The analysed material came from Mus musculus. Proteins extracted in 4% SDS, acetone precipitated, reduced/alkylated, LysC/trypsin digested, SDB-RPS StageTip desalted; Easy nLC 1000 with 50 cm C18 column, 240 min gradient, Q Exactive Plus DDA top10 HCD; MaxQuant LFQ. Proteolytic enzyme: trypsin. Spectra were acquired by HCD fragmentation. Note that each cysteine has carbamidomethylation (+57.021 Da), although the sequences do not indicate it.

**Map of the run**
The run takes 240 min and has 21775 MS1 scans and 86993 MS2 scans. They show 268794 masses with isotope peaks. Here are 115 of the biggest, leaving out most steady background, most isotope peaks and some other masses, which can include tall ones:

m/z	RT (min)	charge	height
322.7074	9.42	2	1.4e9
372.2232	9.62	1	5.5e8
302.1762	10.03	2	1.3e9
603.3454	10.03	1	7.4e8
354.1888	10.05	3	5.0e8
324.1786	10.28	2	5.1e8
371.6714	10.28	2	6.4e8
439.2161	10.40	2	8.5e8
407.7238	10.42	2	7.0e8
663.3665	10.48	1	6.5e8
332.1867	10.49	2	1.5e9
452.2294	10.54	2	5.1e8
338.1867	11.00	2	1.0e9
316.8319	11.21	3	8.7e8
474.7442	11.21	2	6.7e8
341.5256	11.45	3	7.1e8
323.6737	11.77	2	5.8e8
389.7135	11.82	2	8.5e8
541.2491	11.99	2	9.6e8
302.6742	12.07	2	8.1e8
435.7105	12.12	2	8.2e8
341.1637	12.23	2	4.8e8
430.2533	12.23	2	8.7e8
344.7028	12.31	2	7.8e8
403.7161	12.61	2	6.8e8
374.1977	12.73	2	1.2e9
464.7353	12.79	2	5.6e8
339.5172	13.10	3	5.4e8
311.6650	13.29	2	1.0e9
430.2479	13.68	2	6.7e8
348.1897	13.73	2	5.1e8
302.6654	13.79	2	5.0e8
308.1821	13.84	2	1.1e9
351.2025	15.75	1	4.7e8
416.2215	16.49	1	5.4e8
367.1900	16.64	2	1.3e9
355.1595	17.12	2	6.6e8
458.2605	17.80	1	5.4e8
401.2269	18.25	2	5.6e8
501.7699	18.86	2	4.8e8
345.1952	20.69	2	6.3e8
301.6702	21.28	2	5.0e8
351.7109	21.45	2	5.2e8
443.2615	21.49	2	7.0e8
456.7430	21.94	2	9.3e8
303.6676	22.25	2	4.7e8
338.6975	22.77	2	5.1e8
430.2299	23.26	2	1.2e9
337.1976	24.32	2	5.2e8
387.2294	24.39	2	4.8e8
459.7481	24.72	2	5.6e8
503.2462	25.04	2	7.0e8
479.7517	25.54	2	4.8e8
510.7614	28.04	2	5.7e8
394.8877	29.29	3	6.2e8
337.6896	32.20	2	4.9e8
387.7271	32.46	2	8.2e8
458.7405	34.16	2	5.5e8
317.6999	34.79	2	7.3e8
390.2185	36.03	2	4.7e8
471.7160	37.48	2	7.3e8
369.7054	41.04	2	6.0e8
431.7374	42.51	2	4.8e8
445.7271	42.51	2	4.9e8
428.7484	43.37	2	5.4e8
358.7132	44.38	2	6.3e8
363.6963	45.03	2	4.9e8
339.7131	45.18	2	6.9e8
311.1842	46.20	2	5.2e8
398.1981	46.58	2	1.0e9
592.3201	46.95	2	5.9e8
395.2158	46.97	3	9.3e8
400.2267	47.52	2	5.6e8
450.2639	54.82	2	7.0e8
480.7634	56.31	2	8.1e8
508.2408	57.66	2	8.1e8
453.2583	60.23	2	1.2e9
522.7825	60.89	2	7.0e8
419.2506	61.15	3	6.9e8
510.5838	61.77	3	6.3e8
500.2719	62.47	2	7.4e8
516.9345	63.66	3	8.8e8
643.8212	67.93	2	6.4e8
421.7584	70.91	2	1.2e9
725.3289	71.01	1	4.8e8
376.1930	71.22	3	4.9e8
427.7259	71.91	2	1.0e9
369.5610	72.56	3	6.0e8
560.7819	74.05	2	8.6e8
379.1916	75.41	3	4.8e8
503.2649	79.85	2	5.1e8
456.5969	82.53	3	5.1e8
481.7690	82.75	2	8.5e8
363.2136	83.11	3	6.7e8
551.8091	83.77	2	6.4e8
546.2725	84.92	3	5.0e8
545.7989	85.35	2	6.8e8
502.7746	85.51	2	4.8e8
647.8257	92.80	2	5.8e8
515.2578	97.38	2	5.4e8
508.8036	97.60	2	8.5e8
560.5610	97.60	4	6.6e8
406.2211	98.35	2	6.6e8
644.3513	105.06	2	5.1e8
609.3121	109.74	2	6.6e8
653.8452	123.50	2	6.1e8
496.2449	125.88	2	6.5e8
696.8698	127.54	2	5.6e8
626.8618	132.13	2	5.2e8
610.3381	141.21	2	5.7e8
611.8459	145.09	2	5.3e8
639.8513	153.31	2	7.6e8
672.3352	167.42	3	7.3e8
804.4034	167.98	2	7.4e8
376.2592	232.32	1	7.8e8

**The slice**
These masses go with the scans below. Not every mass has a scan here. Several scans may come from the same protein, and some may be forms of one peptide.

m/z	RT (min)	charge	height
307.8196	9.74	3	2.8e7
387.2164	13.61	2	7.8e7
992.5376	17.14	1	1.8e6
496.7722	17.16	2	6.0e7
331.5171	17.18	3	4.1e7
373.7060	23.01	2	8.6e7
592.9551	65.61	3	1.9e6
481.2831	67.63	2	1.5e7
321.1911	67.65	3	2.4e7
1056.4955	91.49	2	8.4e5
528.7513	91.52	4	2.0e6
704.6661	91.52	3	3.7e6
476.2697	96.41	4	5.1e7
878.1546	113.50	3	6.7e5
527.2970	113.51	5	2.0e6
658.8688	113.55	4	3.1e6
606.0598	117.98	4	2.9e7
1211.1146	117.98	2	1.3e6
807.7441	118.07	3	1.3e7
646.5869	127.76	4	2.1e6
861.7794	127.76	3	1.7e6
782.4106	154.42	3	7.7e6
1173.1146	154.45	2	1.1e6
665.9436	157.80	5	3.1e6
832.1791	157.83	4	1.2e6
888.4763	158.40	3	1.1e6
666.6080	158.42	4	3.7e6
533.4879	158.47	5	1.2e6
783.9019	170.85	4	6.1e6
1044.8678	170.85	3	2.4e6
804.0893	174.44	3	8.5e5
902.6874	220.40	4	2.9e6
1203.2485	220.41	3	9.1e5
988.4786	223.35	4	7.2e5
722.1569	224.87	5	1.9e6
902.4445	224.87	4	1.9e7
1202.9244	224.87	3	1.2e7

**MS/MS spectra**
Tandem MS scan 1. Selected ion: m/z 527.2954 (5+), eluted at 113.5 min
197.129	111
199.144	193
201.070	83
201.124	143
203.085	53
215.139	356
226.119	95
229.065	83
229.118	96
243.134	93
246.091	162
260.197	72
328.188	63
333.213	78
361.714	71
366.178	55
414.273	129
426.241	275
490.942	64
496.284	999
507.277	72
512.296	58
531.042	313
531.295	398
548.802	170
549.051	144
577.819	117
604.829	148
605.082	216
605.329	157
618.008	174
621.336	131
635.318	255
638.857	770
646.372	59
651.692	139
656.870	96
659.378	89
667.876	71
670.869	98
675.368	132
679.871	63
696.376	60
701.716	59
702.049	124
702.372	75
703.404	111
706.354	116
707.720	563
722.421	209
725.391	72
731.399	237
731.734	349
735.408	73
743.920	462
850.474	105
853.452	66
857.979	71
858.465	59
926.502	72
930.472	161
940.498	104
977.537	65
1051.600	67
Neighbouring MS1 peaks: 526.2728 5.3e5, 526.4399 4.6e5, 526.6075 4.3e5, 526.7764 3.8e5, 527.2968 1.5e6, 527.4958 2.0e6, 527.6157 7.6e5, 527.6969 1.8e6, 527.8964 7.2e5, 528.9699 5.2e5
Best hit: VVEIAPATHLDPQLRSRLTSDSVK, fairly confident
Source protein: Pyruvate carboxylase, mitochondrial (Pc, Q05920)
Matched peaks: b2 = 199.144, b3 = 328.188, y3 = 333.213, HLD internal = 366.178, y13^3+ = 496.284, y16^3+ = 618.008, PATHLD internal = 635.318, y17^3+ = 651.692, y18^3+ = 675.368, y19^3+ = 707.720, y20^3+ = 731.399, y20^3+ M+1 = 731.734, y13-NH3^2+ = 735.408, y13^2+ = 743.920, y15^2+ = 857.979, y16^2+ = 926.502

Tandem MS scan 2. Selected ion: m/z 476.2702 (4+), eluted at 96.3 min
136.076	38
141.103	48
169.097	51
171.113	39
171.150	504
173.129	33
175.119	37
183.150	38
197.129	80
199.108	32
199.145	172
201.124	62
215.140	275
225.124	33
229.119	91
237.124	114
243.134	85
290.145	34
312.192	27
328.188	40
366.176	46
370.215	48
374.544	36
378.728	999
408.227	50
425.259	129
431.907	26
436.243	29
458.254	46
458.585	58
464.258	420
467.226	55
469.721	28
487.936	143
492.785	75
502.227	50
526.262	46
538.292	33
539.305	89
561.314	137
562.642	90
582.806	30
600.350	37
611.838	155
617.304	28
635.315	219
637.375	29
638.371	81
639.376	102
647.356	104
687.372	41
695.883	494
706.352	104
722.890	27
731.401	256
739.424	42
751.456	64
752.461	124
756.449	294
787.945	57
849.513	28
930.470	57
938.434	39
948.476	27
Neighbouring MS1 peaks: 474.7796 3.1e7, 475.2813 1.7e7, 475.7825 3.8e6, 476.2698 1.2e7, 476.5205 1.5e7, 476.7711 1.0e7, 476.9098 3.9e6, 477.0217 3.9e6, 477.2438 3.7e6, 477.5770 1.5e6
Compared with scan 1, the neutral mass is about 730.39 Da lighter. Shared peaks include scan 1's b2 and b3. Moved by the same mass, divided by the ion's charge: that scan's y13^2+ to 378.728 (y6^2+ here), y15^2+ to 492.785 (y8^2+ here), y16^2+ to 561.314 (y9^2+ here), y16^3+ to 374.544 (y9^3+ here), y17^3+ to 408.227 (y10^3+ here).
Best hit: VVEIAPATHLDPQLRSR, confident
Source protein: Pyruvate carboxylase, mitochondrial (Pc, Q05920)
Matched peaks: AP-CO internal = 141.103, AP internal = 169.097, a2 = 171.150, y1 = 175.119, b2 = 199.145, VE-CO internal = 201.124, EI-CO internal = 215.140, EI-H2O internal = 225.124, VE internal = 229.119, EI internal = 243.134, b3 = 328.188, HLD internal = 366.176, y6-NH3^2+ = 370.215, y9^3+ = 374.544, y6^2+ = 378.728, y10^3+ = 408.227, y11^3+ = 431.907, y7^2+ = 436.243, y12^3+ = 464.258, THLD internal = 467.226, y13^3+ = 487.936, y8^2+ = 492.785, y9^2+ = 561.314, y10^2+ = 611.838, PATHLD internal = 635.315, y11^2+ = 647.356, y12-NH3^2+ = 687.372, y12^2+ = 695.883, y13-NH3^2+ = 722.890, y13^2+ = 731.401, y6-NH3 = 739.424, y6 = 756.449, y14^2+ = 787.945

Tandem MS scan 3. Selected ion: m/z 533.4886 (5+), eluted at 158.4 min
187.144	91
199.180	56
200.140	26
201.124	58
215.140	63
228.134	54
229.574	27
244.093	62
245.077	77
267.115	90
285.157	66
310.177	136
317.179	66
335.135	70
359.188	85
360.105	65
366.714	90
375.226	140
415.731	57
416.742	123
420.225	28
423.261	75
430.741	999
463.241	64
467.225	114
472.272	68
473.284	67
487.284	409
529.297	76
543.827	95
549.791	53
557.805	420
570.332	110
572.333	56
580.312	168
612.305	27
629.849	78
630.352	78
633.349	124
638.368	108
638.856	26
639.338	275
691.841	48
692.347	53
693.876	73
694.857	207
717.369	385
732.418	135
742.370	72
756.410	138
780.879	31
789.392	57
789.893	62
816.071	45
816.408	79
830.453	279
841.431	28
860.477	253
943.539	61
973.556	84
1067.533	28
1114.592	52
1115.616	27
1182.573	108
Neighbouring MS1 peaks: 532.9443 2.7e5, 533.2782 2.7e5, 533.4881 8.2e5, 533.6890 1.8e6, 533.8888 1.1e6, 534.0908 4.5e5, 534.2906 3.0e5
Best hit: PRHIEVQILGDQYGNILHLYER, confident
Source protein: Pyruvate carboxylase, mitochondrial (Pc, Q05920)
Matched peaks: VQ-CO internal = 200.140, VQ internal = 228.134, DQ internal = 244.093, GNI internal = 285.157, b5^2+ = 317.179, YGN internal = 335.135, y5^2+ = 359.188, b6^2+ = 366.714, y6^2+ = 415.731, b7^2+ = 430.741, y3 = 467.225, y7^2+ = 472.272, b8^2+ = 487.284, y8^2+ = 529.297, b9^2+ = 543.827, y9^2+ = 557.805, b10^2+ = 572.333, y4 = 580.312, b11^2+ = 629.849, b11^2+ M+1 = 630.352, b5 = 633.349, y10^2+ = 639.338, b12^2+ = 693.876, y11-NH3^2+ = 694.857, y5 = 717.369, b6 = 732.418, y13-NH3^2+ = 780.879, y13^2+ = 789.392, y13^2+ M+1 = 789.893, y6 = 830.453, b7 = 860.477, y7 = 943.539, b8 = 973.556, y9 = 1114.592

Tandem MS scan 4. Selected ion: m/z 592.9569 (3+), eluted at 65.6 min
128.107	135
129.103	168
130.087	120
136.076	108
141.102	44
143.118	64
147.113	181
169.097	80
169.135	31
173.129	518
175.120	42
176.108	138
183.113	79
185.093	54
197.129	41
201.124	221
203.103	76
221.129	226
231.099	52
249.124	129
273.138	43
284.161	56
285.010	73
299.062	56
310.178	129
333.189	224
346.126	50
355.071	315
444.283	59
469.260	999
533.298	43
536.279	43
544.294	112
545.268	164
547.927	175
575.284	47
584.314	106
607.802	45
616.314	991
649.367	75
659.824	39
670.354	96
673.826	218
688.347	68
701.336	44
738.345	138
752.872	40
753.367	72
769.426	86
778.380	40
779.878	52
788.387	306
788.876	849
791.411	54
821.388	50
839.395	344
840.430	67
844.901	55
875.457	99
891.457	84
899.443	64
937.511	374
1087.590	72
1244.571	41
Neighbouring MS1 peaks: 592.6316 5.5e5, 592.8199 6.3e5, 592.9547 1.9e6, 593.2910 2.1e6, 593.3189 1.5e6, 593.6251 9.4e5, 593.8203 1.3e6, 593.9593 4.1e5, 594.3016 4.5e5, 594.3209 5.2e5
Best hit: VTTEDPARSFQPDTGR, confident
Source protein: Pyruvate carboxylase, mitochondrial (Pc, Q05920)
Matched peaks: PA-CO internal = 141.102, PA internal = 169.097, a2 = 173.129, y1 = 175.120, b2-H2O = 183.113, TT-H2O internal = 185.093, b2 = 201.124, TT internal = 203.103, TE internal = 231.099, y5^2+ = 273.138, b3-H2O = 284.161, y3 = 333.189, TED internal = 346.126, y5 = 545.268, y11^2+ = 616.314, y12^2+ = 673.826, y13^2+ = 738.345, y14^2+ = 788.876, y15^2+ = 839.395

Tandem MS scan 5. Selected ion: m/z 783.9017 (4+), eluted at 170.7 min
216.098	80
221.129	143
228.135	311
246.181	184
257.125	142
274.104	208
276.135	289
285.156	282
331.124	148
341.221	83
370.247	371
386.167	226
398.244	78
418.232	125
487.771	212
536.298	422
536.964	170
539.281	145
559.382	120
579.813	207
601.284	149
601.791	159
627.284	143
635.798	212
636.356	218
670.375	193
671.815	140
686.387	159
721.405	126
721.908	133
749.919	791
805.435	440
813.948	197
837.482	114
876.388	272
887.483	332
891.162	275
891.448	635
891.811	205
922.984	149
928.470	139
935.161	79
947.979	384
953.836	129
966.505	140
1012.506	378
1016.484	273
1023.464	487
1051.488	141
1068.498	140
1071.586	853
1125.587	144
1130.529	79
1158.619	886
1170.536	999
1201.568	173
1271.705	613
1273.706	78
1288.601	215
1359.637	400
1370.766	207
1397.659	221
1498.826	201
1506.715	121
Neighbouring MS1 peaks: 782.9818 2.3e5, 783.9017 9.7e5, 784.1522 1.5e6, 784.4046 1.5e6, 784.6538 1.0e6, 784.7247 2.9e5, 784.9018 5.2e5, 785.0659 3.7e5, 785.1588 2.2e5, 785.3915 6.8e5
Best hit: SGEGMGIRLDNASAFQGAVISPHYDSLLVK, confident
Source protein: Pyruvate carboxylase, mitochondrial (Pc, Q05920)
Matched peaks: GAV internal = 228.135, y2 = 246.181, QGA internal = 257.125, b3 = 274.104, FQ internal = 276.135, b4 = 331.124, GAVI internal = 341.221, y8^2+ = 487.771, y9^2+ = 536.298, y5 = 559.382, y10^2+ = 579.813, b12^2+ = 601.284, b12^2+ M+1 = 601.791, b13-H2O^2+ = 635.798, y11^2+ = 636.356, b14-NH3^2+ = 671.815, y13^2+ = 721.405, y13^2+ M+1 = 721.908, y14^2+ = 749.919, y15-NH3^2+ = 805.435, y15^2+ = 813.948, y7 = 837.482, y16^2+ = 887.483, y27^3+ = 953.836, b10 = 1016.484, y9 = 1071.586, b11 = 1130.529, y10 = 1158.619, b12 = 1201.568, y11 = 1271.705, b13 = 1288.601, b14 = 1359.637, y12 = 1370.766, y14 = 1498.826, b15 = 1506.715

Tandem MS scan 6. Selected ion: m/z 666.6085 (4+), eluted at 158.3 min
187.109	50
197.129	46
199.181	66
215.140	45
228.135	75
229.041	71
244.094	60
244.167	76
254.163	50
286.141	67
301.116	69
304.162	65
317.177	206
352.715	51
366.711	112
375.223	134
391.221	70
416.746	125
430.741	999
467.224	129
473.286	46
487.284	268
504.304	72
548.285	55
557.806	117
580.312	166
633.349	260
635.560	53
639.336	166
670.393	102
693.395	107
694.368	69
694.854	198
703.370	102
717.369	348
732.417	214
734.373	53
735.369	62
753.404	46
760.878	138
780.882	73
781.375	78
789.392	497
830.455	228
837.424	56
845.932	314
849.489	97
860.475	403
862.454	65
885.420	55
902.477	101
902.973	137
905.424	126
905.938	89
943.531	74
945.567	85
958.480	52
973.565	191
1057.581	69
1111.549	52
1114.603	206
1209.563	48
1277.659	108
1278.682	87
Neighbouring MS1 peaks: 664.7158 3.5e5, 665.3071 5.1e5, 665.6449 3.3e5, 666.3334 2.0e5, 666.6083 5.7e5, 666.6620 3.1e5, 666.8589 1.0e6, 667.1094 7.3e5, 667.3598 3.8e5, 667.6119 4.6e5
Same neutral mass as scan 3, in a different charge state and at about the same time. The peaks in common include that scan's y4, y5, y6, y7, y9, y9^2+, y10^2+ and y13^2+.
Best hit: PRHIEVQILGDQYGNILHLYER, confident
Source protein: Pyruvate carboxylase, mitochondrial (Pc, Q05920)
Matched peaks: b3-H2O^2+ = 187.109, VQ internal = 228.135, DQ internal = 244.094, b2 = 254.163, LGD internal = 286.141, GDQ internal = 301.116, y2 = 304.162, b5^2+ = 317.177, b6^2+ = 366.711, b3 = 391.221, b7^2+ = 430.741, y3 = 467.224, b8^2+ = 487.284, b4 = 504.304, y9^2+ = 557.806, y4 = 580.312, b5 = 633.349, y10^2+ = 639.336, y11-H2O^2+ = 694.368, y11-NH3^2+ = 694.854, y11^2+ = 703.370, y5 = 717.369, b6 = 732.417, y12^2+ = 760.878, y13-NH3^2+ = 780.882, y13^2+ = 789.392, y6 = 830.455, y14-NH3^2+ = 837.424, y14^2+ = 845.932, b7 = 860.475, y15^2+ = 902.477, y15^2+ M+1 = 902.973, y7 = 943.531, a8 = 945.567, b8 = 973.565, y8 = 1057.581, y9 = 1114.603, y10 = 1277.659

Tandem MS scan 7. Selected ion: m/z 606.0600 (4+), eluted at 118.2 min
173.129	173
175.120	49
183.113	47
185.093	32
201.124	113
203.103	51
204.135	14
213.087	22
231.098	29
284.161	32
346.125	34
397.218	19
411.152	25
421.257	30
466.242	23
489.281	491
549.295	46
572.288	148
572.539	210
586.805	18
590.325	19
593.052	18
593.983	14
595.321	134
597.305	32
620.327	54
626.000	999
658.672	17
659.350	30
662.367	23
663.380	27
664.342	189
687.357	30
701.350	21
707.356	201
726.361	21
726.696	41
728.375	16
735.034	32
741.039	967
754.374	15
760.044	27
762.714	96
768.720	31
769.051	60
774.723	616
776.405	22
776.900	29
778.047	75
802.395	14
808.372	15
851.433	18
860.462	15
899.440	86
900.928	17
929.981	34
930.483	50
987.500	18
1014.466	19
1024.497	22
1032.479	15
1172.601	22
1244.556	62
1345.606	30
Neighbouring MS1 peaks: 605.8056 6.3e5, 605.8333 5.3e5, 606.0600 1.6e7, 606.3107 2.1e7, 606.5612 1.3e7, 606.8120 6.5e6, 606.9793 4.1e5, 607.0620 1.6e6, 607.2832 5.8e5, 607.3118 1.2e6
Relative to scan 4, this peptide measures about 644.36 Da heavier. Shared peaks include that scan's b2 and y1. Moved by the same mass, divided by the ion's charge: that scan's y5^2+ to 595.321 (y10^2+ here).
Best hit: VTTEDPARSFQPDTGRIEVFR, confident
Source protein: Pyruvate carboxylase, mitochondrial (Pc, Q05920)
Matched peaks: a2 = 173.129, y1 = 175.120, b2-H2O = 183.113, DP-CO internal = 185.093, b2 = 201.124, TT internal = 203.103, DP internal = 213.087, TE internal = 231.098, b3-H2O = 284.161, TED internal = 346.125, y10^3+ = 397.218, y3 = 421.257, y8^2+ = 489.281, y10-NH3^2+ = 586.805, y10^2+ = 595.321, y16^3+ = 626.000, y11^2+ = 659.350, y5 = 663.380, y17^3+ = 664.342, PARSFQ internal = 687.357, y18^3+ = 707.356, y19^3+ = 741.039, y20^3+ = 774.723, y13^2+ = 776.405, y13^2+ M+1 = 776.900, y16-NH3^2+ = 929.981, y16-NH3^2+ M+1 = 930.483, y17-NH3^2+ = 987.500, y10-NH3 = 1172.601

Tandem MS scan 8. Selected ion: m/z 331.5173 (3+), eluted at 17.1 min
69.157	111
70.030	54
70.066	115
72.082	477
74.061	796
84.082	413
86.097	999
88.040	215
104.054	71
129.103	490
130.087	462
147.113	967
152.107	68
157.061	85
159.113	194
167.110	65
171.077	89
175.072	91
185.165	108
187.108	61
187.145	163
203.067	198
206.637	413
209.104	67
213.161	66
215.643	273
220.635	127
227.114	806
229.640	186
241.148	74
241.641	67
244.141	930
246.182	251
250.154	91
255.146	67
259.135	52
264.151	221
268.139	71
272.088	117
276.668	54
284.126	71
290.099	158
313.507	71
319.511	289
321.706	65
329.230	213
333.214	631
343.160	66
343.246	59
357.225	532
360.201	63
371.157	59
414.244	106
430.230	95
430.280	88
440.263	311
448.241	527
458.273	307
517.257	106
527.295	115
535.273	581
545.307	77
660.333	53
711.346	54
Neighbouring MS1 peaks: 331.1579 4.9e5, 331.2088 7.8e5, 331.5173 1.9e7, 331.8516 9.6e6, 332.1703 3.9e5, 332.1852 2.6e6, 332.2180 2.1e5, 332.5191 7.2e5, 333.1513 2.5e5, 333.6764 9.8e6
Best hit: SRLTSDSVK, confident
Source protein: Pyruvate carboxylase, mitochondrial (Pc, Q05920)
Matched peaks: immonium V = 72.082, y1^2+ = 74.061, immonium K-NH3 = 84.082, immonium L/I = 86.097, immonium D = 88.040, y1-H2O = 129.103, y1-NH3 = 130.087, y1 = 147.113, SV-CO internal = 159.113, y3^2+ = 167.110, SD-CO internal = 175.072, SV internal = 187.108, SD internal = 203.067, b4-H2O^2+ = 220.635, b2-NH3 = 227.114, b4^2+ = 229.640, b2 = 244.141, y2 = 246.182, y5-H2O^2+ = 259.135, b5-H2O^2+ = 264.151, y5^2+ = 268.139, SDS-H2O internal = 272.088, SDS internal = 290.099, a3 = 329.230, y3 = 333.214, b3 = 357.225, y4-H2O = 430.230, a4 = 430.280, b4-H2O = 440.263, y4 = 448.241, b4 = 458.273, b5-H2O = 527.295, y5 = 535.273, b5 = 545.307, b6 = 660.333

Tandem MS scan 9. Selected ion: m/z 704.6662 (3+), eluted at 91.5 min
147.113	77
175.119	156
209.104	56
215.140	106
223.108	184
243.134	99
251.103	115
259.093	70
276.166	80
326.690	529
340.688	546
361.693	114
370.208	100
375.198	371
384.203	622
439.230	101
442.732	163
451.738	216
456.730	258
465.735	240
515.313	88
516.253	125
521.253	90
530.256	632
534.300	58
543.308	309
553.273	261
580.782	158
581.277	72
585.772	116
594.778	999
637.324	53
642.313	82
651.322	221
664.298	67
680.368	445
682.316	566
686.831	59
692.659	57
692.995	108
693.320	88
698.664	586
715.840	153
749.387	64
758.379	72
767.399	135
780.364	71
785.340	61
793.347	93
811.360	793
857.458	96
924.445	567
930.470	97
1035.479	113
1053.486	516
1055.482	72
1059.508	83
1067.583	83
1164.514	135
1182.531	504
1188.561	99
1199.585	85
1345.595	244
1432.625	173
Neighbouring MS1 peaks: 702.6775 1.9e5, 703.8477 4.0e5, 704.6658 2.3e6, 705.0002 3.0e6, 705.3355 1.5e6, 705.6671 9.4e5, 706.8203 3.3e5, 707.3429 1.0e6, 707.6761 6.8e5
Best hit: GMRVVHSYEELEENYTR, confident
Source protein: Pyruvate carboxylase, mitochondrial (Pc, Q05920)
Matched peaks: y1 = 175.119, EL-CO internal = 215.140, SY-CO internal = 223.108, EL internal = 243.134, SY internal = 251.103, EE internal = 259.093, y2 = 276.166, b6^2+ = 340.688, b7-H2O^2+ = 375.198, b7^2+ = 384.203, y3 = 439.230, b8-H2O^2+ = 456.730, b8^2+ = 465.735, a5 = 515.313, b9-H2O^2+ = 521.253, b9^2+ = 530.256, b5 = 543.308, y4 = 553.273, b10-H2O^2+ = 585.772, b10^2+ = 594.778, b11-H2O^2+ = 642.313, b11^2+ = 651.322, b6 = 680.368, y5 = 682.316, precursor-H2O^3+ = 698.664, b12^2+ = 715.840, b7-H2O = 749.387, b7 = 767.399, b13^2+ = 780.364, y12^2+ = 785.340, y6-H2O = 793.347, y6 = 811.360, y7 = 924.445, b8 = 930.470, y8-H2O = 1035.479, y8 = 1053.486, b9 = 1059.508, y9-H2O = 1164.514, y9 = 1182.531, y10 = 1345.595, y11 = 1432.625

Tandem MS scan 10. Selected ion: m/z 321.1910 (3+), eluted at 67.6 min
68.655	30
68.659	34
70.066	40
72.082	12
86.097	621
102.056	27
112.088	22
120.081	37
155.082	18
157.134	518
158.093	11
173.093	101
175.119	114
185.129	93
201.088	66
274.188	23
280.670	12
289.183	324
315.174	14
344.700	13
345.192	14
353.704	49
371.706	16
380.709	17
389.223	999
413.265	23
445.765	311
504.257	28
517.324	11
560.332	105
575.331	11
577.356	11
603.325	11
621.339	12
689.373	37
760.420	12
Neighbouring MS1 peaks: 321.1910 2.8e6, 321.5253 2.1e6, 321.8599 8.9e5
Best hit: ALAEFRVR, confident
Source protein: Pyruvate carboxylase, mitochondrial (Pc, Q05920)
Matched peaks: immonium V = 72.082, immonium L/I = 86.097, immonium E = 102.056, immonium R-NH3 = 112.088, immonium F = 120.081, a2 = 157.134, y1-NH3 = 158.093, AE-CO internal = 173.093, y1 = 175.119, b2 = 185.129, AE internal = 201.088, y2 = 274.188, y4-NH3^2+ = 280.670, y4^2+ = 289.183, y5-H2O^2+ = 344.700, y5-NH3^2+ = 345.192, y5^2+ = 353.704, y6-NH3^2+ = 380.709, y6^2+ = 389.223, y3-NH3 = 413.265, y7^2+ = 445.765, AEFR internal = 504.257, y4-NH3 = 560.332, y4 = 577.356, y5-NH3 = 689.373

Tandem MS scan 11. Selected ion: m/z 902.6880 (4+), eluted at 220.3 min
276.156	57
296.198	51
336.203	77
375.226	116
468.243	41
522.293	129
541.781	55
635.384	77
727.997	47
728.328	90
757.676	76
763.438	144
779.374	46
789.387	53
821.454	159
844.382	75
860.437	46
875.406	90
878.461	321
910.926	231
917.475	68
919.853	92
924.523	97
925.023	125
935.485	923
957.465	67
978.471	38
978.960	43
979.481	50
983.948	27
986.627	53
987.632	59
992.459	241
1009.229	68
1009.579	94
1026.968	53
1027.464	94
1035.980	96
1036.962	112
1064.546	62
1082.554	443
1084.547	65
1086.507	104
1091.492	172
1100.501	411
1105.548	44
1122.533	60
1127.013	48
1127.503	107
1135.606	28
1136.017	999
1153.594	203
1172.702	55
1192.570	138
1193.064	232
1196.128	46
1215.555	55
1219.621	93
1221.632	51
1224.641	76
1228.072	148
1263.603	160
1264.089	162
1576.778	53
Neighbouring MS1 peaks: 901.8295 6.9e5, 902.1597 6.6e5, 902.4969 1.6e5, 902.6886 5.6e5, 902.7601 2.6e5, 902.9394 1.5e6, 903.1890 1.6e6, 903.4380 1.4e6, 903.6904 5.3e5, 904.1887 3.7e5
Best hit: VVHSYEELEENYTRAYSEALAAFGN[Deamidated]GALFVEK, confident
Source protein: Pyruvate carboxylase, mitochondrial (Pc, Q05920)
Matched peaks: y2 = 276.156, b3 = 336.203, y3 = 375.226, y9^2+ = 468.243, y4 = 522.293, y10^2+ = 541.781, y5 = 635.384, b19^3+ = 757.676, y7 = 763.438, b7 = 844.382, y8-H2O = 860.437, b14^2+ = 875.406, y8 = 878.461, b15^2+ = 910.926, y9-H2O = 917.475, y9 = 935.485, b8 = 957.465, b16-NH3^2+ = 983.948, b16^2+ = 992.459, b17-H2O^2+ = 1026.968, b17-NH3^2+ = 1027.464, b17^2+ = 1035.980, y10-H2O = 1064.546, y10 = 1082.554, b9 = 1086.507, b18-H2O^2+ = 1091.492, b18^2+ = 1100.501, b19-H2O^2+ = 1127.013, b19-NH3^2+ = 1127.503, b19^2+ = 1136.017, y11 = 1153.594, b20^2+ = 1192.570, b20^2+ M+1 = 1193.064, b10 = 1215.555, y12 = 1224.641, b21^2+ = 1228.072, b22^2+ = 1263.603

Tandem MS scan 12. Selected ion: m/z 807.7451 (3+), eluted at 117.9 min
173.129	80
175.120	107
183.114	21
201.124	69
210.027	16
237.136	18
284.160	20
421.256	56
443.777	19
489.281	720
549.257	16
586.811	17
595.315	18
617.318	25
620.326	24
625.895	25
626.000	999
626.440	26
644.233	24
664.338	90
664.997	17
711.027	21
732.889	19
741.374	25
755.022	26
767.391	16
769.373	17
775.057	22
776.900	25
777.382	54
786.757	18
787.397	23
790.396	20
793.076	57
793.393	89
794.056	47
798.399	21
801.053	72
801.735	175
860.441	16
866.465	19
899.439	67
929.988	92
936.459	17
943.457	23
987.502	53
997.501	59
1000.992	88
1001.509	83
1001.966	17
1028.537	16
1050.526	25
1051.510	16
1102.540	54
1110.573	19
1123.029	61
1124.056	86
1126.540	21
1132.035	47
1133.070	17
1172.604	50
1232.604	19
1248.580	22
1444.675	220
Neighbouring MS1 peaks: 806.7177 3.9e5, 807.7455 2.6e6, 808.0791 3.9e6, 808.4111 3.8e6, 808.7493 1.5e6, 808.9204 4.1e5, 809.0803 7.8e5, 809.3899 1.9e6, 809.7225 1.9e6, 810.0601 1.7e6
The same neutral mass as scan 7, at another charge and at about the same time. Recurring here: scan 7's b2, y1, y3, y8^2+ and y10^2+.
Best hit: VTTEDPARSFQPDTGRIEVFR, fairly confident
Source protein: Pyruvate carboxylase, mitochondrial (Pc, Q05920)
Matched peaks: a2 = 173.129, y1 = 175.120, b2-H2O = 183.114, b2 = 201.124, b3-H2O = 284.160, y3 = 421.256, y8^2+ = 489.281, y10-NH3^2+ = 586.811, y10^2+ = 595.315, y12^2+ = 732.889, y13-H2O^2+ = 767.391, precursor-H2O^3+ = 801.735, y16-NH3^2+ = 929.988, b17^2+ = 936.459, y17-NH3^2+ = 987.502, b18^2+ = 1000.992, b19^2+ = 1050.526, y19-NH3^2+ = 1102.540, b20^2+ = 1124.056, y10-NH3 = 1172.604, b11 = 1232.604, b13 = 1444.675

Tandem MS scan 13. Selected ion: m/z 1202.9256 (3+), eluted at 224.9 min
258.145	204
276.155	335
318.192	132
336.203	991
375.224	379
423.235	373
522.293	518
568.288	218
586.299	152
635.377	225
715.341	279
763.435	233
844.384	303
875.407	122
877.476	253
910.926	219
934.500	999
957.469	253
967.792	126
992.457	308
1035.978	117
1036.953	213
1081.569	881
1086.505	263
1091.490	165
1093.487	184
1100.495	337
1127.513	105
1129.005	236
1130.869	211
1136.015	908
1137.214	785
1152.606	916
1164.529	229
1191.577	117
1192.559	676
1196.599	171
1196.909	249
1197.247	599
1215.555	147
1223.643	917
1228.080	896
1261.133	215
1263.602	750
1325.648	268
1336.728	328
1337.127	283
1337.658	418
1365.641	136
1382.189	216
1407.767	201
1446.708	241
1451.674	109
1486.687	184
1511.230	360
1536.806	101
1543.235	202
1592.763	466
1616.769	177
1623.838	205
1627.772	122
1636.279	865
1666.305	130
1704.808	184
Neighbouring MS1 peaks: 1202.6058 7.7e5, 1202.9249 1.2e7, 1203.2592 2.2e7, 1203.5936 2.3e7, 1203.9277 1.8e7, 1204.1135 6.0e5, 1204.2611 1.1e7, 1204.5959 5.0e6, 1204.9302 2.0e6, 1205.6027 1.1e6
Against scan 11, this peptide measures about 0.97 Da lighter. Recurring here: scan 11's b20^2+, b21^2+, b22^2+, y2, y3, y4, y5 and y7. Shifted by that mass: that scan's y8 to 877.476, y9 to 934.500, y10 to 1081.569, y11 to 1152.606.
Best hit: VVHSYEELEENYTRAYSEALAAFGNGALFVEK, fairly confident
Source protein: Pyruvate carboxylase, mitochondrial (Pc, Q05920)
Matched peaks: y2-H2O = 258.145, y2 = 276.155, y5^2+ = 318.192, b3 = 336.203, y3 = 375.224, b4 = 423.235, y4 = 522.293, b5-H2O = 568.288, b5 = 586.299, y5 = 635.377, b6 = 715.341, y7 = 763.435, b7 = 844.384, b14^2+ = 875.407, y8 = 877.476, b15^2+ = 910.926, y9 = 934.500, b8 = 957.469, b16^2+ = 992.457, b17^2+ = 1035.978, y10 = 1081.569, b9 = 1086.505, b18-H2O^2+ = 1091.490, b18^2+ = 1100.495, b19^2+ = 1136.015, y11 = 1152.606, b20^2+ = 1192.559, y22^2+ = 1196.599, precursor-H2O^3+ = 1196.909, precursor-NH3^3+ = 1197.247, b10 = 1215.555, y12 = 1223.643, b21^2+ = 1228.080, y23^2+ = 1261.133, b22^2+ = 1263.602, y24^2+ = 1325.648, y13 = 1336.728, b23^2+ = 1337.127, b24^2+ = 1365.641, y25^2+ = 1382.189, y14 = 1407.767, y26^2+ = 1446.708, b27^2+ = 1486.687, y27^2+ = 1511.230, y15 = 1536.806, b28^2+ = 1543.235, y28^2+ = 1592.763, b29^2+ = 1616.769, y16 = 1623.838, y29-NH3^2+ = 1627.772, y29^2+ = 1636.279, b30^2+ = 1666.305, y30^2+ = 1704.808

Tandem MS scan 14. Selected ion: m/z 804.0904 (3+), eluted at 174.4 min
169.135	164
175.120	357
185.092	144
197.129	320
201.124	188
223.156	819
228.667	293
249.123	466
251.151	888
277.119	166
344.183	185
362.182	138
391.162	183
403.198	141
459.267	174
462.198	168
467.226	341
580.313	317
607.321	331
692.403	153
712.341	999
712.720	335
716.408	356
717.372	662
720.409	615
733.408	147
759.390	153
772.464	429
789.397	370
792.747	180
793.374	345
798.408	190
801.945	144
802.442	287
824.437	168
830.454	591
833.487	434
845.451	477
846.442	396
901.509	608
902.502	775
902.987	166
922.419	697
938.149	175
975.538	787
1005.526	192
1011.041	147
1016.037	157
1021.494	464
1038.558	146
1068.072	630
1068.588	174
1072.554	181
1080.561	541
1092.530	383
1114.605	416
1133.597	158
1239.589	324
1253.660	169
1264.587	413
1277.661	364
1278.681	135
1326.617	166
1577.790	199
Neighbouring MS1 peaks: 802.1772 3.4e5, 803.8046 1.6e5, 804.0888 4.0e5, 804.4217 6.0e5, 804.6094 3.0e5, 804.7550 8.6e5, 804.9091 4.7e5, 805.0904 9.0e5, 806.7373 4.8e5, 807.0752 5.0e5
Compared with scan 6, this peptide measures about 253.16 Da lighter. Recurring here: scan 6's y3, y4, y5, y6, y9, y10 and y13^2+. Shifted by that mass: scan 6's b4 to 251.151 (b2 here), b7 to 607.321 (b5 here), b8 to 720.409 (b6 here).
Best hit: HIEVQILGDQYGNILHLYER, confident
Source protein: Pyruvate carboxylase, mitochondrial (Pc, Q05920)
Matched peaks: y1 = 175.120, a2 = 223.156, b2 = 251.151, b3-H2O = 362.182, y3 = 467.226, y4 = 580.313, b5 = 607.321, y5 = 717.372, b6 = 720.409, y13^2+ = 789.397, precursor-NH3^3+ = 798.408, y6 = 830.454, b7 = 833.487, b9 = 1005.526, y17^2+ = 1016.037, y18^2+ = 1080.561, y9 = 1114.605, b10 = 1133.597, y10 = 1277.661, y13 = 1577.790
Likely also present: IAPSFAVESMEDALK, 2+, precursor 804.40. Ions: y7 = 793.374, y8 = 922.419, y9 = 1021.494, y10 = 1092.530, y11 = 1239.589

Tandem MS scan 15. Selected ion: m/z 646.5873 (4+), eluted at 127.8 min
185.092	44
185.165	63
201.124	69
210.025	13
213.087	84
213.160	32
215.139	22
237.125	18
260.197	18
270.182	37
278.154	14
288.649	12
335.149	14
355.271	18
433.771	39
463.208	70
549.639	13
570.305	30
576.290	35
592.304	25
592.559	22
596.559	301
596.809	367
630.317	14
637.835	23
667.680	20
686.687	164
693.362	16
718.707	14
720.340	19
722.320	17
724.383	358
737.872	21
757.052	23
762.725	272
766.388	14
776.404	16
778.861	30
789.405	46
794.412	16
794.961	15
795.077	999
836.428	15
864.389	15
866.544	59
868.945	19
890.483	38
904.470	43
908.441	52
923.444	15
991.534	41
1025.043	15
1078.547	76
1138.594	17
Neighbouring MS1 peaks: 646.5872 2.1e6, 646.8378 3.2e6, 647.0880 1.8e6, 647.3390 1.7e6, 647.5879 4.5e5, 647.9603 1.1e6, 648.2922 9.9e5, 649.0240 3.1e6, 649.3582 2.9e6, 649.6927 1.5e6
Best hit: SLPDLGLRQENIRINGCAIQCR, fairly confident
Source protein: Pyruvate carboxylase, mitochondrial (Pc, Q05920)
Matched peaks: PD-CO internal = 185.092, b2 = 201.124, PD internal = 213.087, a3 = 270.182, y4^2+ = 288.649, y2 = 335.149, y3 = 463.208, y4 = 576.290, y20^4+ = 596.559, y20^4+ M+1 = 596.809, y16^3+ = 667.680, y17^3+ = 686.687, y18^3+ = 724.383, y12^2+ = 737.872, y19^3+ = 762.725, y20^3+ = 795.077, y7 = 864.389

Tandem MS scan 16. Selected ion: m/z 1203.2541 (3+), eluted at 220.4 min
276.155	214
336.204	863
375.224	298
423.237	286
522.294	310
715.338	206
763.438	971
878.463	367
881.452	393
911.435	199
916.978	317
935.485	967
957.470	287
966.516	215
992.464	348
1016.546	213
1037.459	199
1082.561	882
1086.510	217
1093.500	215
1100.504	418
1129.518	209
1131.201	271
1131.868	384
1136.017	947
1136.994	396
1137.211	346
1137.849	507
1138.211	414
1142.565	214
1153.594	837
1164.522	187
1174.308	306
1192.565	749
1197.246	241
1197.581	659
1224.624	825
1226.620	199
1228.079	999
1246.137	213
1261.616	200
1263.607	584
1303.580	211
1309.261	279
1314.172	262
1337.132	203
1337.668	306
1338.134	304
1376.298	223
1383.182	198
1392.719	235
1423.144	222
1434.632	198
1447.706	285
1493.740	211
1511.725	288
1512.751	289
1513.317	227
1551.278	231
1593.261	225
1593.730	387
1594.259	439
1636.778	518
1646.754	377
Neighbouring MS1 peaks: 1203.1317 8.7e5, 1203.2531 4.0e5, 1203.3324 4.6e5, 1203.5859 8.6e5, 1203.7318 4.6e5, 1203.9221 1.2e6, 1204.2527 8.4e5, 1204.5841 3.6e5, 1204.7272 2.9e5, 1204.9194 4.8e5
The same neutral mass as scan 11, in a different charge state and at about the same time. The peaks in common include that scan's y3, y4, y7, y8, y9, y10, y11 and y12.
Best hit: VVHSYEELEENYTRAYSEALAAFGN[Deamidated]GALFVEK, fairly confident
Source protein: Pyruvate carboxylase, mitochondrial (Pc, Q05920)
Matched peaks: y2 = 276.155, b3 = 336.204, y3 = 375.224, b4 = 423.237, y4 = 522.294, b6 = 715.338, y7 = 763.438, y8 = 878.463, y9 = 935.485, b8 = 957.470, b16^2+ = 992.464, y10 = 1082.561, b9 = 1086.510, b18^2+ = 1100.504, b19^2+ = 1136.017, y30^3+ = 1137.211, y11 = 1153.594, b20^2+ = 1192.565, precursor-H2O^3+ = 1197.246, precursor-NH3^3+ = 1197.581, y12 = 1224.624, b21^2+ = 1228.079, y23^2+ = 1261.616, b22^2+ = 1263.607, b23^2+ = 1337.132, b25^2+ = 1423.144, y27^2+ = 1511.725, y28^2+ = 1593.261, b13 = 1593.730, y29^2+ = 1636.778

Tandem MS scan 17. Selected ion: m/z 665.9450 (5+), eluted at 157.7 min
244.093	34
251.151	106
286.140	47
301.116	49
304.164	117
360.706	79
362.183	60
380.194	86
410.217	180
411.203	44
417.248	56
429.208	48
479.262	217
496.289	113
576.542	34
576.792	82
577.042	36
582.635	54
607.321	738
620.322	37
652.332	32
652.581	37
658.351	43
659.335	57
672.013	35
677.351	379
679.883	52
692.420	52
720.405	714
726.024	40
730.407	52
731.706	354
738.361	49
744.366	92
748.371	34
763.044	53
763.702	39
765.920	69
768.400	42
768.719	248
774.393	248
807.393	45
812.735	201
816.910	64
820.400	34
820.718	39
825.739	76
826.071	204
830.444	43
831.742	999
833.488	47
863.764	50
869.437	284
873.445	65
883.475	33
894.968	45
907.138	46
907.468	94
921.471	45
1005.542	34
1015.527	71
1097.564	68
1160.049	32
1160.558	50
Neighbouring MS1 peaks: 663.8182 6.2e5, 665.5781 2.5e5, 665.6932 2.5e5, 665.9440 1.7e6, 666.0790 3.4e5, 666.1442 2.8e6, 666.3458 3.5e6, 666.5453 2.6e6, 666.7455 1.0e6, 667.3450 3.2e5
Relative to scan 14, this peptide measures about 915.44 Da heavier. Recurring here: that scan's b2, b5, b6, b7 and b9.
Best hit: HIEVQILGDQYGNILHLYERDCSIQRR, confident
Source protein: Pyruvate carboxylase, mitochondrial (Pc, Q05920)
Matched peaks: DQ internal = 244.093, b2 = 251.151, LGD internal = 286.140, GDQ internal = 301.116, b5^2+ = 304.164, b6^2+ = 360.706, b3-H2O = 362.183, b3 = 380.194, y6^2+ = 410.217, b7^2+ = 417.248, b4 = 479.262, y13^3+ = 582.635, b5 = 607.321, y15^3+ = 658.351, b12^2+ = 677.351, b6 = 720.405, y17^3+ = 731.706, y11^2+ = 748.371, y18^3+ = 774.393, y19^3+ = 812.735, y12^2+ = 816.910, y20^3+ = 831.742, b7 = 833.488, y21^3+ = 869.437, y13^2+ = 873.445, y22^3+ = 907.138, b16-NH3^2+ = 907.468, y14-NH3^2+ = 921.471, b9 = 1005.542, y16^2+ = 1015.527

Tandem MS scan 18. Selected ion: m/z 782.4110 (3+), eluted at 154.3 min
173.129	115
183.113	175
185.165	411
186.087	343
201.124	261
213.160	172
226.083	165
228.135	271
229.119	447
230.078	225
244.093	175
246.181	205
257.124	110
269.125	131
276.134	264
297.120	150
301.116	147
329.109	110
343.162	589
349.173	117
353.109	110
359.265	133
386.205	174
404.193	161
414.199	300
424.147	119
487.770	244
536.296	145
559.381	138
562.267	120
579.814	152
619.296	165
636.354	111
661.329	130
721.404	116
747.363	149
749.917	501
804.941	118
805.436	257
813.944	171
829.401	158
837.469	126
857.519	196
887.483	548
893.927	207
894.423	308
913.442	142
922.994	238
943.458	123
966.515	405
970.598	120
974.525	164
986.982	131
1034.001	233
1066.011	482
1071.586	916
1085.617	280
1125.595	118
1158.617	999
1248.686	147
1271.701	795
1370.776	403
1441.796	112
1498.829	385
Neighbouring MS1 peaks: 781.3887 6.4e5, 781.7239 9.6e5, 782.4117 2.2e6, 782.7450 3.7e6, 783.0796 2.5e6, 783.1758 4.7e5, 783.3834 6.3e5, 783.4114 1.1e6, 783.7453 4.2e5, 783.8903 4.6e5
Against scan 5, the neutral mass is about 787.37 Da lighter. Recurring here: that scan's y11, y11^2+, y12, y13^2+, y14, y14^2+, y15^2+ and y16^2+. Moved by the same mass: scan 5's b10 to 229.119 (b2 here), b11 to 343.162 (b3 here), b12 to 414.199 (b4 here).
Best hit: LDNASAFQGAVISPHYDSLLVK, confident
Source protein: Pyruvate carboxylase, mitochondrial (Pc, Q05920)
Matched peaks: VI-CO internal = 185.165, NA internal = 186.087, a2 = 201.124, VI internal = 213.160, GAV internal = 228.135, b2 = 229.119, DN internal = 230.078, y2 = 246.181, QGA internal = 257.124, FQ internal = 276.134, DNA internal = 301.116, b3 = 343.162, y3 = 359.265, a4 = 386.205, AFQG internal = 404.193, b4 = 414.199, y8^2+ = 487.770, y9^2+ = 536.296, y5 = 559.381, y10^2+ = 579.814, y11^2+ = 636.354, y13^2+ = 721.404, y14^2+ = 749.917, y15-H2O^2+ = 804.941, y15-NH3^2+ = 805.436, y15^2+ = 813.944, y7 = 837.469, y16^2+ = 887.483, b17^2+ = 893.927, b17^2+ M+1 = 894.423, y17^2+ = 922.994, y18^2+ = 966.515, y8 = 974.525, y9 = 1071.586, y10 = 1158.617, y11 = 1271.701, y12 = 1370.776, y13 = 1441.796, y14 = 1498.829

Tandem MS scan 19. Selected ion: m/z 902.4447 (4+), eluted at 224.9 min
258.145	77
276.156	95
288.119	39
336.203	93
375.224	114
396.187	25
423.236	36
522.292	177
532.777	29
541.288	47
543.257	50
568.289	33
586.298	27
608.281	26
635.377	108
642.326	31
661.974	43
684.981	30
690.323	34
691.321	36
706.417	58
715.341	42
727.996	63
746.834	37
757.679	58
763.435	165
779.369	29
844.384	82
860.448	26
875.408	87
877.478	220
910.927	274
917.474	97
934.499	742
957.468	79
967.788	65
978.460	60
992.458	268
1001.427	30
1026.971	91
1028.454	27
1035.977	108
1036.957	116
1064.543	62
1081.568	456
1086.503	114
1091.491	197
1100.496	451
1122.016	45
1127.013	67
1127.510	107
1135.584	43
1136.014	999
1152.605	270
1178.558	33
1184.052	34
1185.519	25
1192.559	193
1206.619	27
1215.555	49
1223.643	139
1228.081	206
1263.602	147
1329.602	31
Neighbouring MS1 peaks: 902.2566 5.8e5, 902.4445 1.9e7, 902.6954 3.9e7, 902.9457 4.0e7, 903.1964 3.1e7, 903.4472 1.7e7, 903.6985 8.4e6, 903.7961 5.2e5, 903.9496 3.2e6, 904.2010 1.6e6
The same neutral mass as scan 13, at another charge and at about the same time. Recurring here: scan 13's y4, y5, y7, y8, y9, y10, y11 and y12.
Best hit: VVHSYEELEENYTRAYSEALAAFGNGALFVEK, confident
Source protein: Pyruvate carboxylase, mitochondrial (Pc, Q05920)
Matched peaks: y2-H2O = 258.145, y2 = 276.156, SEA internal = 288.119, b3 = 336.203, y3 = 375.224, b4 = 423.236, y4 = 522.292, y10-NH3^2+ = 532.777, y10^2+ = 541.288, b5-H2O = 568.289, b5 = 586.298, b10^2+ = 608.281, y5 = 635.377, b16^3+ = 661.974, y6 = 706.417, b6 = 715.341, b12^2+ = 746.834, b19^3+ = 757.679, y7 = 763.435, b7 = 844.384, y8-NH3 = 860.448, b14^2+ = 875.408, y8 = 877.478, b15^2+ = 910.927, y9-NH3 = 917.474, y9 = 934.499, b8 = 957.468, b26^3+ = 967.788, b16^2+ = 992.458, b17-H2O^2+ = 1026.971, b17^2+ = 1035.977, y10-NH3 = 1064.543, y10 = 1081.568, b9 = 1086.503, b18-H2O^2+ = 1091.491, b18^2+ = 1100.496, b19-H2O^2+ = 1127.013, b19-NH3^2+ = 1127.510, y11-NH3 = 1135.584, b19^2+ = 1136.014, y11 = 1152.605, b20-NH3^2+ = 1184.052, b20^2+ = 1192.559, y12-NH3 = 1206.619, b10 = 1215.555, y12 = 1223.643, b21^2+ = 1228.081, b22^2+ = 1263.602, b11 = 1329.602

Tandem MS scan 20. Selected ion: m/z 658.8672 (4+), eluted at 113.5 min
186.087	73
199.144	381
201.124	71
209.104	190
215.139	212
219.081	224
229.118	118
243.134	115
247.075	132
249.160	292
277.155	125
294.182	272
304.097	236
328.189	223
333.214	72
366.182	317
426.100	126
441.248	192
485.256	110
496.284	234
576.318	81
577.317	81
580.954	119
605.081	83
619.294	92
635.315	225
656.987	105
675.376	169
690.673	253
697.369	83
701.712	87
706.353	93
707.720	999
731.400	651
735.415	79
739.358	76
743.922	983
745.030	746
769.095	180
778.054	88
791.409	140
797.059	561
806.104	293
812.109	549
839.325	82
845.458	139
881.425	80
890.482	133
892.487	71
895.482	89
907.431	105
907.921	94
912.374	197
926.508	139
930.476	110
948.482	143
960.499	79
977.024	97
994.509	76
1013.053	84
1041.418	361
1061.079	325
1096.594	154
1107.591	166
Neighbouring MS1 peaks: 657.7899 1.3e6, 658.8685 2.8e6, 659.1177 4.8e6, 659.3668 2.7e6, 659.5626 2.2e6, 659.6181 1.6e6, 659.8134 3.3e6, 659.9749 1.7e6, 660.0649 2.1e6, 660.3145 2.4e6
Same neutral mass as scan 1, in a different charge state and at about the same time. Recurring here: scan 1's b2, b3, y3, y13^2+, y13^3+, y16^2+, y19^3+ and y20^3+.
Best hit: VVEIAPATHLDPQLRSRLTSDSVK, fairly confident
Source protein: Pyruvate carboxylase, mitochondrial (Pc, Q05920)
Matched peaks: b2 = 199.144, VE-CO internal = 201.124, LT internal = 215.139, VE internal = 229.118, EI internal = 243.134, b3 = 328.189, y3 = 333.214, y13^3+ = 496.284, y6-NH3 = 619.294, PATHLD internal = 635.315, y19^3+ = 707.720, y20^3+ = 731.400, y13-NH3^2+ = 735.415, y13^2+ = 743.922, y21^3+ = 769.095, y22^3+ = 812.109, y16^2+ = 926.508, y17^2+ = 977.024, y19^2+ = 1061.079, y20^2+ = 1096.594

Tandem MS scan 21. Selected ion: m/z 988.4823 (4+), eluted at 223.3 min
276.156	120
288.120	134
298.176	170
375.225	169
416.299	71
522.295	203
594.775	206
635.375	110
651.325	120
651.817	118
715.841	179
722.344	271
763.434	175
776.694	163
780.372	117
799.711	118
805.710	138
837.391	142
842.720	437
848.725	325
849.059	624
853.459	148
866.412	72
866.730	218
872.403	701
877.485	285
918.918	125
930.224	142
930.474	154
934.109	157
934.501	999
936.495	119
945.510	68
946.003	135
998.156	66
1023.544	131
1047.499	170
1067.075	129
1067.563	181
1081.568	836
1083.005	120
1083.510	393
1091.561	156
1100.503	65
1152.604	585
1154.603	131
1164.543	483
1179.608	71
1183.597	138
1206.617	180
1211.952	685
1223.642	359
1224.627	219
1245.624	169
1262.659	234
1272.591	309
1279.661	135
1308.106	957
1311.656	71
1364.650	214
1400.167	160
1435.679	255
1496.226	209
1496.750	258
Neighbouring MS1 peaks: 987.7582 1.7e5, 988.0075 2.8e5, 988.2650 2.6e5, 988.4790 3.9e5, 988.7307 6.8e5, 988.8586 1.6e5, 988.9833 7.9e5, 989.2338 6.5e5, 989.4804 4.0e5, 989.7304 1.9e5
Against scan 13, the neutral mass is about 344.15 Da heavier. Recurring here: that scan's y4, y5, y7, y8, y9, y10, y11 and y12. Moved by the same mass, divided by the ion's charge: scan 13's b14^2+ to 1047.499 (b17^2+ here), b15^2+ to 1083.005 (b18^2+ here), b16^2+ to 1164.543 (b19^2+ here), b18^2+ to 1272.591 (b21^2+ here), b19^2+ to 1308.106 (b22^2+ here).
Best hit: GMRVVHSYEELEENYTRAYSEALAAFGNGALFVEK, confident
Source protein: Pyruvate carboxylase, mitochondrial (Pc, Q05920)
Matched peaks: y2 = 276.156, SEA internal = 288.120, y3 = 375.225, y4 = 522.295, b10^2+ = 594.775, y5 = 635.375, b11^2+ = 651.325, b12^2+ = 715.841, b18^3+ = 722.344, y7 = 763.434, b19^3+ = 776.694, b13^2+ = 780.372, b20^3+ = 805.710, b14^2+ = 837.391, b21^3+ = 848.725, b21^3+ M+1 = 849.059, b22^3+ = 872.403, y8 = 877.485, b15^2+ = 918.918, b8 = 930.474, y9 = 934.501, b17^2+ = 1047.499, y10 = 1081.568, b18^2+ = 1083.005, y11 = 1152.604, b19^2+ = 1164.543, y12-NH3 = 1206.617, y12 = 1223.642, b21^2+ = 1272.591, b22^2+ = 1308.106, b23^2+ = 1364.650, b24^2+ = 1400.167, b25^2+ = 1435.679

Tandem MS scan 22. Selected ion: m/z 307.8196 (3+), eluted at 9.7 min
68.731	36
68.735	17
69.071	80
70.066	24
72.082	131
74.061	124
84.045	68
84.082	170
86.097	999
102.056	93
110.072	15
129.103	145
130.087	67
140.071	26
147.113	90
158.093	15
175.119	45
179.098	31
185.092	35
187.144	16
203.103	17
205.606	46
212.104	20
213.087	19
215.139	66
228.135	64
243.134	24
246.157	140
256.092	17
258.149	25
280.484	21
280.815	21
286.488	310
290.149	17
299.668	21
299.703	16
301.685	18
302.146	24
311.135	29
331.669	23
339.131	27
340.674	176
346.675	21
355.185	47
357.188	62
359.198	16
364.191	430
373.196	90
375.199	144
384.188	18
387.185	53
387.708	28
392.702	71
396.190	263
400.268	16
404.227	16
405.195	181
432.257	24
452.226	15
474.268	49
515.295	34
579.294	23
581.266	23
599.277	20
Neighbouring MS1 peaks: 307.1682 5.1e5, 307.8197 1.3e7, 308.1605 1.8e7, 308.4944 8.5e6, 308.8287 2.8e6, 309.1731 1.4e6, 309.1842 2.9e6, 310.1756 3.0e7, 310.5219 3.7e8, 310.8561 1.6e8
Best hit: M[Oxidation]GDKVEAR, fairly confident
Source protein: Pyruvate carboxylase, mitochondrial (Pc, Q05920)
Matched peaks: immonium V = 72.082, immonium E-H2O = 84.045, immonium K-NH3 = 84.082, immonium E = 102.056, y1-NH3 = 158.093, y1 = 175.119, y3-H2O^2+ = 179.098, y2 = 246.157, b3-CH4SO = 256.092, precursor-CH4SO^3+ = 286.488, y5^2+ = 301.685, precursor-NH3^3+ = 302.146, y3-H2O = 357.188, y6^2+ = 359.198, y3 = 375.199, b4-CH4SO = 384.188, y7^2+ = 387.708, y4 = 474.268

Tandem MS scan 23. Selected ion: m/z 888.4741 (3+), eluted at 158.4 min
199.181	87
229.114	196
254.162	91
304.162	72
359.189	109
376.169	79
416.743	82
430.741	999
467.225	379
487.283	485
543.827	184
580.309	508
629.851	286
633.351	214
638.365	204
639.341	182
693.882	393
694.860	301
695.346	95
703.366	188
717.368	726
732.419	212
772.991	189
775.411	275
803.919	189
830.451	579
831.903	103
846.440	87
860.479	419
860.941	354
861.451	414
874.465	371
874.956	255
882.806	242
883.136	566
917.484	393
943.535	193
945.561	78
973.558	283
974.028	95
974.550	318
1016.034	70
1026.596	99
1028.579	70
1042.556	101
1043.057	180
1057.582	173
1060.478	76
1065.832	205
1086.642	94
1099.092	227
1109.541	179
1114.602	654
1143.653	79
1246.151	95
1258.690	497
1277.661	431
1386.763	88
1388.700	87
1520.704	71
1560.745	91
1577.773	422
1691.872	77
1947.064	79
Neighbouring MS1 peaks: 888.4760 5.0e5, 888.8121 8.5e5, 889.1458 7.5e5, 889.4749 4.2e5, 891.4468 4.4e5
The same neutral mass as scan 6, at another charge and at about the same time. Recurring here: that scan's y5, y6, y7, y8, y9, y10, y10^2+ and y11^2+.
Best hit: PRHIEVQILGDQYGNILHLYER, confident
Source protein: Pyruvate carboxylase, mitochondrial (Pc, Q05920)
Matched peaks: b2 = 254.162, y2 = 304.162, y5^2+ = 359.189, b7^2+ = 430.741, y3 = 467.225, b8^2+ = 487.283, b9^2+ = 543.827, y4 = 580.309, b11^2+ = 629.851, b5 = 633.351, y10^2+ = 639.341, b12^2+ = 693.882, y11-NH3^2+ = 694.860, y11^2+ = 703.366, y5 = 717.368, b6 = 732.419, b13^2+ = 775.411, b14^2+ = 803.919, y6 = 830.451, b7 = 860.479, b15^2+ = 860.941, precursor-NH3^3+ = 882.806, precursor-NH3^3+ M+1 = 883.136, b16^2+ = 917.484, y7 = 943.535, a8 = 945.561, b8 = 973.558, b17^2+ = 974.028, y17^2+ = 1016.034, b18^2+ = 1042.556, b18^2+ M+1 = 1043.057, y8 = 1057.582, b9 = 1086.642, b19^2+ = 1099.092, y9 = 1114.602, b10 = 1143.653, b11 = 1258.690, y10 = 1277.661, b12 = 1386.763, y11-NH3 = 1388.700, y13-NH3 = 1560.745, y13 = 1577.773, b17 = 1947.064

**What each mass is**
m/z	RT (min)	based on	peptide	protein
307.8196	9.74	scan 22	M[Oxidation]GDKVEAR	Pc
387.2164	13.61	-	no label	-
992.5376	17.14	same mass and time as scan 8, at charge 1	SRLTSDSVK	Pc
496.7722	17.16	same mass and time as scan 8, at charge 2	SRLTSDSVK	Pc
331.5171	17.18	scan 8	SRLTSDSVK	Pc
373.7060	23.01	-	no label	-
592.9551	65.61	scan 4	VTTEDPARSFQPDTGR	Pc
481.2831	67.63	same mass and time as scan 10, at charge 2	ALAEFRVR	Pc
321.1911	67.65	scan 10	ALAEFRVR	Pc
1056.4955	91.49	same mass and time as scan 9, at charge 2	GMRVVHSYEELEENYTR	Pc
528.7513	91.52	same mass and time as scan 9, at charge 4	GMRVVHSYEELEENYTR	Pc
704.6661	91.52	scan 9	GMRVVHSYEELEENYTR	Pc
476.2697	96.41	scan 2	VVEIAPATHLDPQLRSR	Pc
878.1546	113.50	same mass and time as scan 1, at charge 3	VVEIAPATHLDPQLRSRLTSDSVK	Pc
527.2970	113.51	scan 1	VVEIAPATHLDPQLRSRLTSDSVK	Pc
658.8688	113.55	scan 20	VVEIAPATHLDPQLRSRLTSDSVK	Pc
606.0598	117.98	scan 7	VTTEDPARSFQPDTGRIEVFR	Pc
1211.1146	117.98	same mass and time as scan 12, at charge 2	VTTEDPARSFQPDTGRIEVFR	Pc
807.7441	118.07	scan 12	VTTEDPARSFQPDTGRIEVFR	Pc
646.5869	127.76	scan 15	SLPDLGLRQENIRINGCAIQCR	Pc
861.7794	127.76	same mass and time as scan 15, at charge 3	SLPDLGLRQENIRINGCAIQCR	Pc
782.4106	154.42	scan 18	LDNASAFQGAVISPHYDSLLVK	Pc
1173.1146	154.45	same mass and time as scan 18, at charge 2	LDNASAFQGAVISPHYDSLLVK	Pc
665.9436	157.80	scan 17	HIEVQILGDQYGNILHLYERDCSIQRR	Pc
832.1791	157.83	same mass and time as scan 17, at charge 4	HIEVQILGDQYGNILHLYERDCSIQRR	Pc
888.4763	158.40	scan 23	PRHIEVQILGDQYGNILHLYER	Pc
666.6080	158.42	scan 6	PRHIEVQILGDQYGNILHLYER	Pc
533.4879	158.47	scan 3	PRHIEVQILGDQYGNILHLYER	Pc
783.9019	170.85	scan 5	SGEGMGIRLDNASAFQGAVISPHYDSLLVK	Pc
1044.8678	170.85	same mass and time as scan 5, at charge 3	SGEGMGIRLDNASAFQGAVISPHYDSLLVK	Pc
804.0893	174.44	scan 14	HIEVQILGDQYGNILHLYER	Pc
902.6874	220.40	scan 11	VVHSYEELEENYTRAYSEALAAFGN[Deamidated]GALFVEK	Pc
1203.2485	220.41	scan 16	VVHSYEELEENYTRAYSEALAAFGN[Deamidated]GALFVEK	Pc
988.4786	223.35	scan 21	GMRVVHSYEELEENYTRAYSEALAAFGNGALFVEK	Pc
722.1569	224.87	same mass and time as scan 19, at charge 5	VVHSYEELEENYTRAYSEALAAFGNGALFVEK	Pc
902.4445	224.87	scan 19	VVHSYEELEENYTRAYSEALAAFGNGALFVEK	Pc
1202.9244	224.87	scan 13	VVHSYEELEENYTRAYSEALAAFGNGALFVEK	Pc

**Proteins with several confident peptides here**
- Scans 1, 2, 3, 4, 5, 6, 7, 8, 9, 10, 11, 12, 13, 14, 15, 16, 17, 18, 19, 20, 21, 22 and 23: 16 peptides of Pyruvate carboxylase, mitochondrial (Pc, Q05920). These scans cover residues 149-156, 203-237, 242-270, 274-297, 356-428 and 446-453 of its 1178 residues.